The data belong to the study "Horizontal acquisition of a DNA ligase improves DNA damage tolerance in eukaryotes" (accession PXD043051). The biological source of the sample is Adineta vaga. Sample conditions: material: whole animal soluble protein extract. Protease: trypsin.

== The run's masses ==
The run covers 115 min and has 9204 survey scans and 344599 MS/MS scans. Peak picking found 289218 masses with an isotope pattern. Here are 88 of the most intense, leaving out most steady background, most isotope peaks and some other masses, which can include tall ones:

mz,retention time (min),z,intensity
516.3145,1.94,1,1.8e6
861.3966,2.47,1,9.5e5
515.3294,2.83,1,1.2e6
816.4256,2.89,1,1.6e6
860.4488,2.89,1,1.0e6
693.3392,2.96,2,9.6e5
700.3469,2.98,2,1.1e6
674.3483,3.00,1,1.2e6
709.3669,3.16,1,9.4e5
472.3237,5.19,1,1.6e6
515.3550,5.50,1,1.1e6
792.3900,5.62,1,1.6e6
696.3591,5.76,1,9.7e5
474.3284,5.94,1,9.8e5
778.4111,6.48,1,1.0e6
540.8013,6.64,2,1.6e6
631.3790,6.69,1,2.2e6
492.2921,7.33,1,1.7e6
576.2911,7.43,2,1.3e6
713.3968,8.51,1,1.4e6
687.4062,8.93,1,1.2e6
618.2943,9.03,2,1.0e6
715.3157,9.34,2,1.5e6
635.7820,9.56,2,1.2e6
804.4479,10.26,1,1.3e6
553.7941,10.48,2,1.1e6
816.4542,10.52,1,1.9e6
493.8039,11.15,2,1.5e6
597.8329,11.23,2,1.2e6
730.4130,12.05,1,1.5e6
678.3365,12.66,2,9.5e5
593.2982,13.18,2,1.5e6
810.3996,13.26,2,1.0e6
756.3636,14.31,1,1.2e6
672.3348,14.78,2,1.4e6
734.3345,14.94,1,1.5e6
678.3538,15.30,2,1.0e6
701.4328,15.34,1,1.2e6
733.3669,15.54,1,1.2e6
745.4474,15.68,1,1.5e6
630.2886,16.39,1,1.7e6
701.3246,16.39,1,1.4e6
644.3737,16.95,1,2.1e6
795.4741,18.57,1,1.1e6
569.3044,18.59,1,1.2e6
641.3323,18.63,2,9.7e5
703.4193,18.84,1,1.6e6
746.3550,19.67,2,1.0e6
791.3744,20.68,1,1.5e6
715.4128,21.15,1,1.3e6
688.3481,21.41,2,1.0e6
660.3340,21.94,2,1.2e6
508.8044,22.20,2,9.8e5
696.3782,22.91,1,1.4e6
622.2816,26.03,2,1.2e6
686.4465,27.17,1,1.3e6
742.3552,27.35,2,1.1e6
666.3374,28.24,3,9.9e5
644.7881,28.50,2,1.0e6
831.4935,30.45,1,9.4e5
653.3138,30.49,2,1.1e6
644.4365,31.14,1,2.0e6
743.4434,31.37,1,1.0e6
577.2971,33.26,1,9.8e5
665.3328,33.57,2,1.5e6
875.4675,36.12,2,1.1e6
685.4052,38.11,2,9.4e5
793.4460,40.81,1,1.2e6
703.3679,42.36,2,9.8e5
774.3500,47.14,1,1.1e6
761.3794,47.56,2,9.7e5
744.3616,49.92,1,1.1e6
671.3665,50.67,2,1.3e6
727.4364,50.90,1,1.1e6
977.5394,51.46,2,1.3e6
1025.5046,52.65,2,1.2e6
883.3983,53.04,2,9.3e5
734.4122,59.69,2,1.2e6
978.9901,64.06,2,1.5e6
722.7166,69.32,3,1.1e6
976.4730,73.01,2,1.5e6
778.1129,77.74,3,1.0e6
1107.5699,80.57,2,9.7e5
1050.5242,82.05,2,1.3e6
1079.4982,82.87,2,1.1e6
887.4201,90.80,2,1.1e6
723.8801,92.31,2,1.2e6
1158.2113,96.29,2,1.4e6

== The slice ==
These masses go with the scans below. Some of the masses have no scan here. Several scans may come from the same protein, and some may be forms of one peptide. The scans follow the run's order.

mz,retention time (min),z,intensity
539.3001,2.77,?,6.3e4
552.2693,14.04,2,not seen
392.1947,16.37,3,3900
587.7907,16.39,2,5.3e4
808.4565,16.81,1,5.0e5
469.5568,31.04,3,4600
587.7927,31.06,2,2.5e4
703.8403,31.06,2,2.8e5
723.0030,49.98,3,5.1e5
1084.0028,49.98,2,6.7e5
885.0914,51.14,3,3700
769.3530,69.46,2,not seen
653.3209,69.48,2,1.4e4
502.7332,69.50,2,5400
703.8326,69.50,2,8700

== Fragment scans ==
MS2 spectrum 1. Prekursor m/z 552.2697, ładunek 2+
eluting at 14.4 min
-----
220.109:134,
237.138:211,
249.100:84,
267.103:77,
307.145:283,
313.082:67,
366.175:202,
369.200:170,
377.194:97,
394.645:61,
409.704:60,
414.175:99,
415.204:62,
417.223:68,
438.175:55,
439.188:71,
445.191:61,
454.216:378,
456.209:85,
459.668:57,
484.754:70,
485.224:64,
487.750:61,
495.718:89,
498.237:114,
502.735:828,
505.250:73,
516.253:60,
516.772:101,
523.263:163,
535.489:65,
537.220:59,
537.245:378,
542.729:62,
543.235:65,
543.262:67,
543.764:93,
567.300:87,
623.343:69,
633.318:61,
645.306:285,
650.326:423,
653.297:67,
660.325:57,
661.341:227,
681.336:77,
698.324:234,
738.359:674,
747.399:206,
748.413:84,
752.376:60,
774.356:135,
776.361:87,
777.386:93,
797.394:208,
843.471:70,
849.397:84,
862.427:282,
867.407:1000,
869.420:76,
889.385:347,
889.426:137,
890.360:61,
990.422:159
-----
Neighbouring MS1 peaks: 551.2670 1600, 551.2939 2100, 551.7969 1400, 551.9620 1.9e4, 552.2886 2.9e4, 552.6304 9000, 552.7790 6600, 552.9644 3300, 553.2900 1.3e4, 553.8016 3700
Ions assigned:
m/z 867.407: y(7)
m/z 502.735: y(8)(2+)
m/z 738.359: y(6)
m/z 650.326: b(6)
m/z 454.216: y(3)
m/z 537.245: b(5)
m/z 307.145: y(2)
m/z 237.138: b(2)
m/z 797.394: b(7)
m/z 366.175: b(3)
m/z 543.764: parent-NH3(2+)
m/z 567.300: y(4)
m/z 849.397: y(7)-H2O
m/z 681.336: y(5)
m/z 543.262: parent-H2O(2+)
m/z 438.175: HEGN internal
Rank 1: VHEGNIFC[+57.0215]K (99%)
Protein: LIM zinc-binding domain-containing protein (EDS130_LOCUS13310, A0A814SZD4, Adineta ricciae)

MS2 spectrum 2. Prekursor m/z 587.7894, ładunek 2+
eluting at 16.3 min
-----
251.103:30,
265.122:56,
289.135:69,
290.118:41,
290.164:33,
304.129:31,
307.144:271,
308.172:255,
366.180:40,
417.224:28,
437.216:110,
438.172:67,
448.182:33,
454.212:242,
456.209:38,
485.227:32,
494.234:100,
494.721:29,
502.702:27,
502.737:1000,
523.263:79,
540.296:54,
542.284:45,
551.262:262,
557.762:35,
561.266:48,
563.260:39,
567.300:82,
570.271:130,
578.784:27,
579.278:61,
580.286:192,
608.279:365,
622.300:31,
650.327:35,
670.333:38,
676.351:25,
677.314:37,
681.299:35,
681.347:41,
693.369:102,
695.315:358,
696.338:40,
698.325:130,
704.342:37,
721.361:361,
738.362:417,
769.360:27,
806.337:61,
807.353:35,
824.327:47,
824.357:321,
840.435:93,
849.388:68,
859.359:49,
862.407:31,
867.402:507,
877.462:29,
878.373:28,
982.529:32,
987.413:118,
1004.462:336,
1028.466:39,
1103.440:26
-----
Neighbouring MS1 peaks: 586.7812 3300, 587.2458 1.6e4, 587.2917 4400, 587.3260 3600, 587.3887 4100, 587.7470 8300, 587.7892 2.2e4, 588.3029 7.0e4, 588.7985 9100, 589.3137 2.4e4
Against scan 1, the neutral mass is about 71.04 Da heavier. The peaks in common include that scan's y(2), y(3), y(4), y(5), y(6), y(7) and y(8)(2+). Moved by the same mass: that scan's b(2) to 308.172 (b(3) here), b(3) to 437.216 (b(4) here), b(5) to 608.279 (b(6) here), b(6) to 721.361 (b(7) here).
Ions assigned:
m/z 502.737: y(8)(2+)
m/z 867.402: y(7)
m/z 738.362: y(6)
m/z 608.279: b(6)
m/z 721.361: b(7)
m/z 1004.462: y(8)
m/z 307.144: y(2)
m/z 308.172: b(3)
m/z 454.212: y(3)
m/z 580.286: a(6)
m/z 437.216: b(4)
m/z 693.369: a(7)
m/z 494.234: b(5)
m/z 567.300: y(4)
m/z 289.135: y(2)-H2O
m/z 849.388: y(7)-H2O
m/z 438.172: HEGN internal
m/z 579.278: parent-NH3(2+)
m/z 681.347: y(5)
m/z 290.118: y(2)-NH3
m/z 366.180: VHE internal
m/z 1028.466: b(9)
m/z 704.342: b(7)-NH3
m/z 290.164: b(3)-H2O
m/z 578.784: parent-H2O(2+)
Rank 1: AVHEGNIFC[+57.0215]K (99%)
Protein: LIM zinc-binding domain-containing protein (EDS130_LOCUS13310, A0A814SZD4, Adineta ricciae)

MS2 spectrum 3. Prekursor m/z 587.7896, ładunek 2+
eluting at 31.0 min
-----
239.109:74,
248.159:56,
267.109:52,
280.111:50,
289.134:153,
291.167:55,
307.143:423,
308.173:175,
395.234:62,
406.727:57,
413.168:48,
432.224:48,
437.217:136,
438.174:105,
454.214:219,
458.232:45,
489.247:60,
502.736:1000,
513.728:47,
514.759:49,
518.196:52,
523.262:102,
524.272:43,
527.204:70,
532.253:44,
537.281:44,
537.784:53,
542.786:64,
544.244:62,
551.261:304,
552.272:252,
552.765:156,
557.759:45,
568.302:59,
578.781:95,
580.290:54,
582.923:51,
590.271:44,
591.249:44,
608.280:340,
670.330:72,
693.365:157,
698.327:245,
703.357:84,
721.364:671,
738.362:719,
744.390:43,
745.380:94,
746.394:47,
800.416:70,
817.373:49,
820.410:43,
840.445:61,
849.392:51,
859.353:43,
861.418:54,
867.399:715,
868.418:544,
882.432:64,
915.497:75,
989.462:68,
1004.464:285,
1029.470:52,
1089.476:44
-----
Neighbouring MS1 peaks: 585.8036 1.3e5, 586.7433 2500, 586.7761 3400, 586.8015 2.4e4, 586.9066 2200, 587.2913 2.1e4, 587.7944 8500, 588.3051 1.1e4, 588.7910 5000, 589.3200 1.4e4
The same precursor as scan 2, but 15 min later. Recurring here: scan 2's b(6), b(7), y(2), y(3), y(6), y(7), y(8) and y(8)(2+).
Ions assigned:
m/z 502.736: y(8)(2+)
m/z 738.362: y(6)
m/z 867.399: y(7)
m/z 721.364: b(7)
m/z 868.418: b(8)
m/z 307.143: y(2)
m/z 608.280: b(6)
m/z 1004.464: y(8)
m/z 552.272: y(9)(2+)
m/z 454.214: y(3)
m/z 308.173: b(3)
m/z 693.365: a(7)
m/z 289.134: y(2)-H2O
m/z 437.217: b(4)
m/z 438.174: HEGN internal
m/z 578.781: parent-H2O(2+)
m/z 703.357: b(7)-H2O
m/z 267.109: HE internal
m/z 849.392: y(7)-H2O
m/z 432.224: GNIF internal
m/z 591.249: b(6)-NH3
m/z 590.271: b(6)-H2O
Rank 1: AVHEGNIFC[+57.0215]K (99%)
Protein: LIM zinc-binding domain-containing protein (EDS130_LOCUS13310, A0A814SZD4, Adineta ricciae)

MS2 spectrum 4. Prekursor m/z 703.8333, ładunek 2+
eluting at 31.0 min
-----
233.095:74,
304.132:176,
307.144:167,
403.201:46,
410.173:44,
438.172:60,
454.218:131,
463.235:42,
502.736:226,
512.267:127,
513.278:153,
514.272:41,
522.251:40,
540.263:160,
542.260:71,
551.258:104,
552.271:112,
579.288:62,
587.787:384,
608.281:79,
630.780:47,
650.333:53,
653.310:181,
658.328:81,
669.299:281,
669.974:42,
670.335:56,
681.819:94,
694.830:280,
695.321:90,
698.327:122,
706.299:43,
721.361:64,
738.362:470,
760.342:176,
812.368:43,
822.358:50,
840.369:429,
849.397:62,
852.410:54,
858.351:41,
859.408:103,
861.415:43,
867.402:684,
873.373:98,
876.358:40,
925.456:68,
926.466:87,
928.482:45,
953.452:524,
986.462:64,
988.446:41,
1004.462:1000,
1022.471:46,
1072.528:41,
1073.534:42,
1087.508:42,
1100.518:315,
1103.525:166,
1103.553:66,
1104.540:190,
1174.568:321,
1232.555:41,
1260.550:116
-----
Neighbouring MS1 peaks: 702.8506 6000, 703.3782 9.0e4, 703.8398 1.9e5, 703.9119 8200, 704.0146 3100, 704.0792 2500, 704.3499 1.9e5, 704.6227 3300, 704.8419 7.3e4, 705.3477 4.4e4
Against scan 3, this peptide measures about 232.09 Da heavier. The peaks in common include scan 3's y(2), y(6), y(7), y(8), y(8)(2+) and y(9)(2+). Shifted by that mass: that scan's b(3) to 540.263 (b(5) here), b(4) to 669.299 (b(6) here), b(6) to 840.369 (b(8) here), b(7) to 953.452 (b(9) here), b(8) to 1100.518 (b(10) here).
Ions assigned:
m/z 1004.462: y(8)
m/z 867.402: y(7)
m/z 953.452: b(9)
m/z 738.362: y(6)
m/z 840.369: b(8)
m/z 587.787: y(10)(2+)
m/z 1174.568: y(10)
m/z 1100.518: b(10)
m/z 669.299: b(6)
m/z 694.830: parent-H2O(2+)
m/z 502.736: y(8)(2+)
m/z 653.310: y(11)(2+)
m/z 304.132: b(3)
m/z 307.144: y(2)
m/z 1103.525: y(9)
m/z 540.263: b(5)
m/z 512.267: a(5)
m/z 1260.550: b(11)
m/z 552.271: y(9)(2+)
m/z 695.321: parent-NH3(2+)
m/z 233.095: b(2)
m/z 925.456: a(9)
m/z 986.462: y(8)-H2O
m/z 849.397: y(7)-H2O
m/z 438.172: HEGN internal
m/z 822.358: b(8)-H2O
m/z 630.780: b(11)(2+)
m/z 403.201: b(4)
m/z 812.368: a(8)
m/z 1073.534: a(10) iso1
m/z 1072.528: a(10)
m/z 1232.555: a(11)
m/z 522.251: b(5)-H2O
Rank 1: TMAVHEGNIFC[+57.0215]K (99%)
Protein: LIM zinc-binding domain-containing protein (EDS130_LOCUS13310, A0A814SZD4, Adineta ricciae)

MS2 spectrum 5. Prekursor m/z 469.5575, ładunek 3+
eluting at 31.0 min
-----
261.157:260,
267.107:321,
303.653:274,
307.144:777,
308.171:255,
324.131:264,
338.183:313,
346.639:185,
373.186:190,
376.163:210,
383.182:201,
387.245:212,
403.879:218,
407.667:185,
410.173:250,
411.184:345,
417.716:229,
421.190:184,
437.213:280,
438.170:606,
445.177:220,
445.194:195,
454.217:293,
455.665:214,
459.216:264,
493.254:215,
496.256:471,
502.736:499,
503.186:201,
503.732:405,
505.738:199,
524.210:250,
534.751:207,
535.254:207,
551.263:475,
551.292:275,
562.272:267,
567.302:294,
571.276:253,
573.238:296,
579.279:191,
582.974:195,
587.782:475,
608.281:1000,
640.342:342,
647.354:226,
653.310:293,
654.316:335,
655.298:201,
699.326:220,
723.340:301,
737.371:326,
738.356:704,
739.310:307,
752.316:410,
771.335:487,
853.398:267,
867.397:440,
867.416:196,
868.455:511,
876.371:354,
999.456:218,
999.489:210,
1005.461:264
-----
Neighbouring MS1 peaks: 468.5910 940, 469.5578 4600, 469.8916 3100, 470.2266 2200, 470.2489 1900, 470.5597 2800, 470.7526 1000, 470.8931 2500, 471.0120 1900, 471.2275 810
Same neutral mass as scan 4, in a different charge state and at about the same time. Recurring here: that scan's y(2), y(6), y(7), y(8)(2+), y(10)(2+) and y(11)(2+).
Ions assigned:
m/z 307.144: y(2)
m/z 738.356: y(6)
m/z 502.736: y(8)(2+)
m/z 587.782: y(10)(2+)
m/z 867.397: y(7)
m/z 567.302: y(4)
m/z 454.217: y(3)
m/z 653.310: y(11)(2+)
m/z 579.279: y(10)-NH3(2+)
Rank 1: TMAVHEGNIFC[+57.0215]K (99%)
Protein: LIM zinc-binding domain-containing protein (EDS130_LOCUS13310, A0A814SZD4, Adineta ricciae)

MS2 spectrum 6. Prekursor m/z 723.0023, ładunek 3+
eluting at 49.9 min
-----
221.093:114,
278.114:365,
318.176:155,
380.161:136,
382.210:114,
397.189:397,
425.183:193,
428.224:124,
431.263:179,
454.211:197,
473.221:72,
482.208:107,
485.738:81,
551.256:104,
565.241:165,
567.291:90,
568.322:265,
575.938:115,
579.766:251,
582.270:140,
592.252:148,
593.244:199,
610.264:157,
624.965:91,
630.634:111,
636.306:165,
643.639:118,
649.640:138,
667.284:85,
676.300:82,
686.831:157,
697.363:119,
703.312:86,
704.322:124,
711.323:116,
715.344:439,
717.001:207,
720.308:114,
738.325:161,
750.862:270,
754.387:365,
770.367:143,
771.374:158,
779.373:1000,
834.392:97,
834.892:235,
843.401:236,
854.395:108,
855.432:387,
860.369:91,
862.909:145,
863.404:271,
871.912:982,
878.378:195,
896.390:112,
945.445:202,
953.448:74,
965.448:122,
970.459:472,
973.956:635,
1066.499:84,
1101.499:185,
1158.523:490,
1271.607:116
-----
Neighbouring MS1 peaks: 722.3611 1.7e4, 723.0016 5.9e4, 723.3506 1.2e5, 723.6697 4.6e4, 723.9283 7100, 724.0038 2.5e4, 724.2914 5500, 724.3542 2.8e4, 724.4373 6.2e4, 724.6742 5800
Ions assigned:
m/z 779.373: y(16)(2+)
m/z 871.912: y(18)(2+)
m/z 973.956: y(20)(2+)
m/z 1158.523: y(11)
m/z 970.459: y(9)
m/z 715.344: y(14)(2+)
m/z 397.189: a(4)
m/z 855.432: y(8)
m/z 278.114: b(3)
m/z 754.387: y(7)
m/z 863.404: y(18)-NH3(2+)
m/z 750.862: y(15)(2+)
m/z 568.322: y(5)
m/z 579.766: y(11)(2+)
m/z 843.401: y(17)(2+)
m/z 834.892: y(17)-NH3(2+)
m/z 717.001: parent-H2O(3+)
m/z 945.445: y(19)(2+)
m/z 593.244: b(6)-NH3
m/z 454.211: a(5)
m/z 878.378: b(10)-H2O
m/z 425.183: b(4)
m/z 1101.499: y(10)
m/z 431.263: y(4)
m/z 636.306: y(12)(2+)
m/z 738.325: b(8)
m/z 686.831: y(13)(2+)
m/z 610.264: b(6)
m/z 318.176: y(3)
m/z 592.252: b(6)-H2O
m/z 862.909: y(18)-H2O(2+)
m/z 770.367: y(16)-H2O(2+)
m/z 582.270: a(6)
m/z 649.640: y(20)(3+)
m/z 428.224: y(8)(2+)
m/z 965.448: y(20)-NH3(2+)
m/z 697.363: y(6)
m/z 1271.607: y(12)
m/z 720.308: b(8)-H2O
m/z 221.093: b(2)
m/z 896.390: b(10)
m/z 630.634: y(19)(3+)
m/z 482.208: b(5)
m/z 551.256: y(10)(2+)
m/z 834.392: y(17)-H2O(2+)
m/z 860.369: b(18)-NH3(2+)
m/z 667.284: b(7)
m/z 1066.499: b(12)
m/z 485.738: y(9)(2+)
Rank 1: GYGFGQGAGTLGMDTGEHLGNK (99%)
Protein: LIM zinc-binding domain-containing protein (EDS130_LOCUS13310, A0A814SZD4, Adineta ricciae)

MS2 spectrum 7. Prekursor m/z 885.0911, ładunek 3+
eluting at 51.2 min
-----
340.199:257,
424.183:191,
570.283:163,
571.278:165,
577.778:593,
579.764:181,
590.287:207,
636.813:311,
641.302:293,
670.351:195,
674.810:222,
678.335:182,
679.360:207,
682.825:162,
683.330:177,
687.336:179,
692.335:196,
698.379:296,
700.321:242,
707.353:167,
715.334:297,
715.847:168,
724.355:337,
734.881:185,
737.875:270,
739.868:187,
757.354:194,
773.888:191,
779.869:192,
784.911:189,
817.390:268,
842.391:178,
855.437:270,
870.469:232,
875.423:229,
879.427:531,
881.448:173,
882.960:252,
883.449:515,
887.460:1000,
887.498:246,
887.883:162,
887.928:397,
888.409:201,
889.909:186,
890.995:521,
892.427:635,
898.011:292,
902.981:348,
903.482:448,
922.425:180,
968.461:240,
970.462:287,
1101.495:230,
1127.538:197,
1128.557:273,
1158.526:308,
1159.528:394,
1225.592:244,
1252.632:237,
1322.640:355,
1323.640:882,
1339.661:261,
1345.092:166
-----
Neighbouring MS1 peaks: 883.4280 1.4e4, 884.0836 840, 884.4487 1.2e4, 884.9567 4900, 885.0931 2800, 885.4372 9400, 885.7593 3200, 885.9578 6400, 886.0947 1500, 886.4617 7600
Ions assigned:
m/z 879.427: parent-NH3(3+)
m/z 1159.528: b(23)-H2O(2+)
m/z 1158.526: y(11)
m/z 715.334: y(14)(2+)
m/z 641.302: b(13)(2+)
m/z 970.462: y(9)
m/z 855.437: y(8)
m/z 340.199: GPK[+57.0215] internal
m/z 968.461: b(9)
m/z 1101.495: y(10)
m/z 679.360: y(6)-H2O
m/z 739.868: b(15)-NH3(2+)
m/z 579.764: y(11)(2+)
m/z 842.391: b(17)(2+)
m/z 683.330: b(14)-H2O(2+) iso1
m/z 707.353: b(6)
m/z 682.825: b(14)-H2O(2+)
Rank 1: FGPK[+57.0215]GYGFGQGAGTLGMDTGEHLGNK (30%); alternatively [+57.0215]-FGPKGYGFGQGAGTLGMDTGEHLGNK (5%)
Too few site-determining ions to place the modification firmly.
Protein: LIM zinc-binding domain-containing protein (EDS130_LOCUS13310, A0A814SZD4, Adineta ricciae), if the peptide is right

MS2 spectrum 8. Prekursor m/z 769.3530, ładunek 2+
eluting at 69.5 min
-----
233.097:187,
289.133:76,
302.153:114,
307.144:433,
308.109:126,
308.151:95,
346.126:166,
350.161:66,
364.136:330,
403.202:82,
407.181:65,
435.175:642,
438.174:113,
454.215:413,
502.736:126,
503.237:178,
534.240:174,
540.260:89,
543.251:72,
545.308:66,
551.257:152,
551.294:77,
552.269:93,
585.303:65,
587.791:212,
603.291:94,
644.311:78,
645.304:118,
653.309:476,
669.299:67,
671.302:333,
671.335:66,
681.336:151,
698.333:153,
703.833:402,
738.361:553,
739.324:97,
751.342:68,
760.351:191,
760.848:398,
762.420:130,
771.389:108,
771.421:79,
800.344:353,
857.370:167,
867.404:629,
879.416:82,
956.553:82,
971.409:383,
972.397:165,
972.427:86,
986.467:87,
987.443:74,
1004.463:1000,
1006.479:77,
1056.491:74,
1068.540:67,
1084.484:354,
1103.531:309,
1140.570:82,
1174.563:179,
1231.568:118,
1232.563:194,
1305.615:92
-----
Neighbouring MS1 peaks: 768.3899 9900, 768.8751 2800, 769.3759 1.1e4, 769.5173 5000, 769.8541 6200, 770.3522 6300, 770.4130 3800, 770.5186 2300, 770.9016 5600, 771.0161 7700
Compared with scan 4, this peptide measures about 131.04 Da heavier. Recurring here: scan 4's y(7), y(8), y(8)(2+), y(9), y(9)(2+), y(10), y(10)(2+) and y(11)(2+). Moved by the same mass: that scan's b(2) to 364.136 (b(3) here), b(3) to 435.175 (b(4) here), b(4) to 534.240 (b(5) here), b(5) to 671.302 (b(6) here), b(6) to 800.344 (b(7) here).
Ions assigned:
m/z 1004.463: y(8)
m/z 435.175: b(4)
m/z 867.404: y(7)
m/z 738.361: y(6)
m/z 653.309: y(11)(2+)
m/z 307.144: y(2)
m/z 454.215: y(3)
m/z 703.833: y(12)(2+)
m/z 760.848: parent-NH3(2+)
m/z 971.409: b(9)
m/z 1084.484: b(10)
m/z 800.344: b(7)
m/z 671.302: b(6)
m/z 364.136: b(3)
m/z 1103.531: y(9)
m/z 587.791: y(10)(2+)
m/z 760.351: parent-H2O(2+)
m/z 233.097: b(2)
m/z 1174.563: y(10)
m/z 534.240: b(5)
m/z 857.370: b(8)
m/z 346.126: b(3)-H2O
m/z 681.336: y(5)
m/z 308.109: FC[+57.0215] internal
m/z 502.736: y(8)(2+)
m/z 1231.568: b(11)
m/z 302.153: MAV internal
m/z 438.174: HEGN internal
m/z 552.269: y(9)(2+)
m/z 1305.615: y(11)
m/z 403.202: TMAV internal
m/z 289.133: y(2)-H2O
m/z 987.443: y(8)-NH3
m/z 1056.491: a(10)
m/z 407.181: a(4)
Rank 1: MTMAVHEGNIFC[+57.0215]K (99%)
Protein: LIM zinc-binding domain-containing protein (EDS130_LOCUS13310, A0A814SZD4, Adineta ricciae)

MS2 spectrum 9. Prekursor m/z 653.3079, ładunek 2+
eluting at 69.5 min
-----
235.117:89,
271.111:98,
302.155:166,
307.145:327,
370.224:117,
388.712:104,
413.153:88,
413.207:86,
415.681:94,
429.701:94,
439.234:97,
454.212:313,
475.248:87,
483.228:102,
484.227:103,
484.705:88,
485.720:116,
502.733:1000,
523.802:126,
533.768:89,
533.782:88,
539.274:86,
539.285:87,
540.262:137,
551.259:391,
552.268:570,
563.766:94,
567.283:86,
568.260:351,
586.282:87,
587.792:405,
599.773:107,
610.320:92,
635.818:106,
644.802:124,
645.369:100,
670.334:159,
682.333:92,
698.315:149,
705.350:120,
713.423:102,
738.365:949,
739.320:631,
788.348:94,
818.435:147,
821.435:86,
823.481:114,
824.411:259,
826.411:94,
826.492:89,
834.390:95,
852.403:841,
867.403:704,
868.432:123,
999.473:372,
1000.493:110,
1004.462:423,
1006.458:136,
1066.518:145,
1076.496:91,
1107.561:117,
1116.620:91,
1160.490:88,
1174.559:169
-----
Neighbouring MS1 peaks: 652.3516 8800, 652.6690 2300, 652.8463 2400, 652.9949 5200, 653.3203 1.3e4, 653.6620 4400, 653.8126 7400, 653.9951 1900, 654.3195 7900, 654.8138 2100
Against scan 5, this peptide measures about 101.05 Da lighter. Shared peaks include that scan's y(2), y(3), y(6), y(7), y(8)(2+) and y(10)(2+).
Ions assigned:
m/z 502.733: y(8)(2+)
m/z 738.365: y(6)
m/z 852.403: b(8)
m/z 867.403: y(7)
m/z 739.320: b(7)
m/z 552.268: y(9)(2+)
m/z 1004.462: y(8)
m/z 587.792: y(10)(2+)
m/z 999.473: b(9)
m/z 568.260: b(5)
m/z 307.145: y(2)
m/z 454.212: y(3)
m/z 824.411: a(8)
m/z 1174.559: y(10)
m/z 302.155: b(3)
m/z 540.262: a(5)
m/z 644.802: parent-NH3(2+)
m/z 834.390: b(8)-H2O
Rank 1: MAVHEGNIFC[+57.0215]K (99%)
Protein: LIM zinc-binding domain-containing protein (EDS130_LOCUS13310, A0A814SZD4, Adineta ricciae)

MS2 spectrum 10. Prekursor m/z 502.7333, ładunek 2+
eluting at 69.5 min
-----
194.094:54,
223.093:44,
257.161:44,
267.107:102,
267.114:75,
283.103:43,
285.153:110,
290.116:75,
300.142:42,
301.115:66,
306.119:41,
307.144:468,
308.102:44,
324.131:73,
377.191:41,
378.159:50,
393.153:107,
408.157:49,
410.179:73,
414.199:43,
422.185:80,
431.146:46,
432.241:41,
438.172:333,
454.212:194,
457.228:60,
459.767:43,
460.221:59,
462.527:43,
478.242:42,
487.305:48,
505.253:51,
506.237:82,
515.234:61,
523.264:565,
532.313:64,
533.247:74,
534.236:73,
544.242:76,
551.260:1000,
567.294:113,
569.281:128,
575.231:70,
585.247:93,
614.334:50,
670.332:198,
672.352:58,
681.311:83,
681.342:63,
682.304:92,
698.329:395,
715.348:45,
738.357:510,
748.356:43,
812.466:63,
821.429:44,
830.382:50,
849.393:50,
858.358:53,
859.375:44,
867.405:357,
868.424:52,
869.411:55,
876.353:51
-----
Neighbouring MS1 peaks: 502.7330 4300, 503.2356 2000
Against scan 1, the neutral mass is about 99.07 Da lighter. Recurring here: that scan's y(2), y(3), y(4), y(5), y(6) and y(7). Shifted by that mass: scan 1's b(3) to 267.107 (b(2) here), b(5) to 438.172 (b(4) here), b(6) to 551.260 (b(5) here), b(7) to 698.329 (b(6) here).
Ions assigned:
m/z 551.260: b(5)
m/z 523.264: a(5)
m/z 738.357: y(6)
m/z 307.144: y(2)
m/z 698.329: b(6)
m/z 867.405: y(7)
m/z 438.172: b(4)
m/z 670.332: a(6)
m/z 454.212: y(3)
m/z 567.294: y(4)
m/z 267.107: b(2)
m/z 681.311: b(6)-NH3
m/z 290.116: y(2)-NH3
m/z 533.247: b(5)-H2O
m/z 324.131: b(3)
m/z 410.179: a(4)
m/z 534.236: b(5)-NH3
m/z 301.115: EGN internal
m/z 681.342: y(5)
m/z 858.358: b(7)
m/z 849.393: y(7)-H2O
m/z 283.103: EGN-H2O internal
m/z 414.199: EGNI internal
m/z 306.119: b(3)-H2O
Rank 1: HEGNIFC[+57.0215]K (85%); alternatively HEGNLFC[+57.0215]K (15%)
The sequence fits with Ile and with Leu.
Protein: LIM zinc-binding domain-containing protein (EDS130_LOCUS13310, A0A814SZD4, Adineta ricciae)

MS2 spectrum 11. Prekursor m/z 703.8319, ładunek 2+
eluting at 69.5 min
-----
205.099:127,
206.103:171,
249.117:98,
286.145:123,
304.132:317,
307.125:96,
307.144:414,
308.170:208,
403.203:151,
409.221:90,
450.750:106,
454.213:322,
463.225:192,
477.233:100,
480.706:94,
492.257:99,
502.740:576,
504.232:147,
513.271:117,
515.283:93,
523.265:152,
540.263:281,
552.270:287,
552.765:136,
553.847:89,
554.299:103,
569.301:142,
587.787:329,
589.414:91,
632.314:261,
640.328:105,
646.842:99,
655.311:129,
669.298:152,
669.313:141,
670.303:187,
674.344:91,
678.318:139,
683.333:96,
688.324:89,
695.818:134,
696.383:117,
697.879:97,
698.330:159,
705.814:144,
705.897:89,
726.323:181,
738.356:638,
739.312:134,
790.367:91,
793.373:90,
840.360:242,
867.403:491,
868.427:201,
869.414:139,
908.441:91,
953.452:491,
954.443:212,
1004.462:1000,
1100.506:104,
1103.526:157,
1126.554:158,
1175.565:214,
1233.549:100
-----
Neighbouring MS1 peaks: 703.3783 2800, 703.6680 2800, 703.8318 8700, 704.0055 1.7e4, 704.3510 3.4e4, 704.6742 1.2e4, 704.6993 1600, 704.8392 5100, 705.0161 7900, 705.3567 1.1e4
Same neutral mass as scan 5, in a different charge state, but 38 min later. Shared peaks include scan 5's y(2), y(3), y(6), y(7), y(8)(2+) and y(10)(2+).
Ions assigned:
m/z 1004.462: y(8)
m/z 738.356: y(6)
m/z 502.740: y(8)(2+)
m/z 867.403: y(7)
m/z 953.452: b(9)
m/z 307.144: y(2)
m/z 587.787: y(10)(2+)
m/z 454.213: y(3)
m/z 304.132: b(3)
m/z 552.270: y(9)(2+)
m/z 540.263: b(5)
m/z 840.360: b(8)
m/z 308.170: AVH internal
m/z 726.323: b(7)
m/z 698.330: a(7)
m/z 1103.526: y(9)
m/z 669.298: b(6)
m/z 403.203: b(4)
m/z 205.099: a(2)
m/z 1100.506: b(10)
m/z 477.233: b(9)(2+)
Rank 1: TMAVHEGNIFC[+57.0215]K (99%)
Protein: LIM zinc-binding domain-containing protein (EDS130_LOCUS13310, A0A814SZD4, Adineta ricciae)

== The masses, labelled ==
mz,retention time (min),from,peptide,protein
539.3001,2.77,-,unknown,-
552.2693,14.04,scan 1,VHEGNIFC[+57.0215]K,LIM zinc-binding domain-containing protein (A0A814SZD4)
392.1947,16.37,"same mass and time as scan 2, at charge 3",AVHEGNIFC[+57.0215]K,LIM zinc-binding domain-containing protein (A0A814SZD4)
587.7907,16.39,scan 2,AVHEGNIFC[+57.0215]K,LIM zinc-binding domain-containing protein (A0A814SZD4)
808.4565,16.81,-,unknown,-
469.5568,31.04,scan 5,TMAVHEGNIFC[+57.0215]K,LIM zinc-binding domain-containing protein (A0A814SZD4)
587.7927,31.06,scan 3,AVHEGNIFC[+57.0215]K,LIM zinc-binding domain-containing protein (A0A814SZD4)
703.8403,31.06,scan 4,TMAVHEGNIFC[+57.0215]K,LIM zinc-binding domain-containing protein (A0A814SZD4)
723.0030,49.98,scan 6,GYGFGQGAGTLGMDTGEHLGNK,LIM zinc-binding domain-containing protein (A0A814SZD4)
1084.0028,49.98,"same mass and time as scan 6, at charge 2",GYGFGQGAGTLGMDTGEHLGNK,LIM zinc-binding domain-containing protein (A0A814SZD4)
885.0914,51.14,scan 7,FGPK[+57.0215]GYGFGQGAGTLGMDTGEHLGNK (only a guess),"LIM zinc-binding domain-containing protein (A0A814SZD4), if the peptide is right"
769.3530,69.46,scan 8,MTMAVHEGNIFC[+57.0215]K,LIM zinc-binding domain-containing protein (A0A814SZD4)
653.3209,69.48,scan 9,MAVHEGNIFC[+57.0215]K,LIM zinc-binding domain-containing protein (A0A814SZD4)
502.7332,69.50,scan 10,HEGNIFC[+57.0215]K,LIM zinc-binding domain-containing protein (A0A814SZD4)
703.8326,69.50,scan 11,TMAVHEGNIFC[+57.0215]K,LIM zinc-binding domain-containing protein (A0A814SZD4)

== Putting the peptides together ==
- Scans 1, 2, 3, 4, 5, 6, 8, 9, 10 and 11: 7 peptides of LIM zinc-binding domain-containing protein (EDS130_LOCUS13310, A0A814SZD4, Adineta ricciae). These scans cover residues 48-60 and 71-92 of its 114 residues. Scan 7 may belong here too.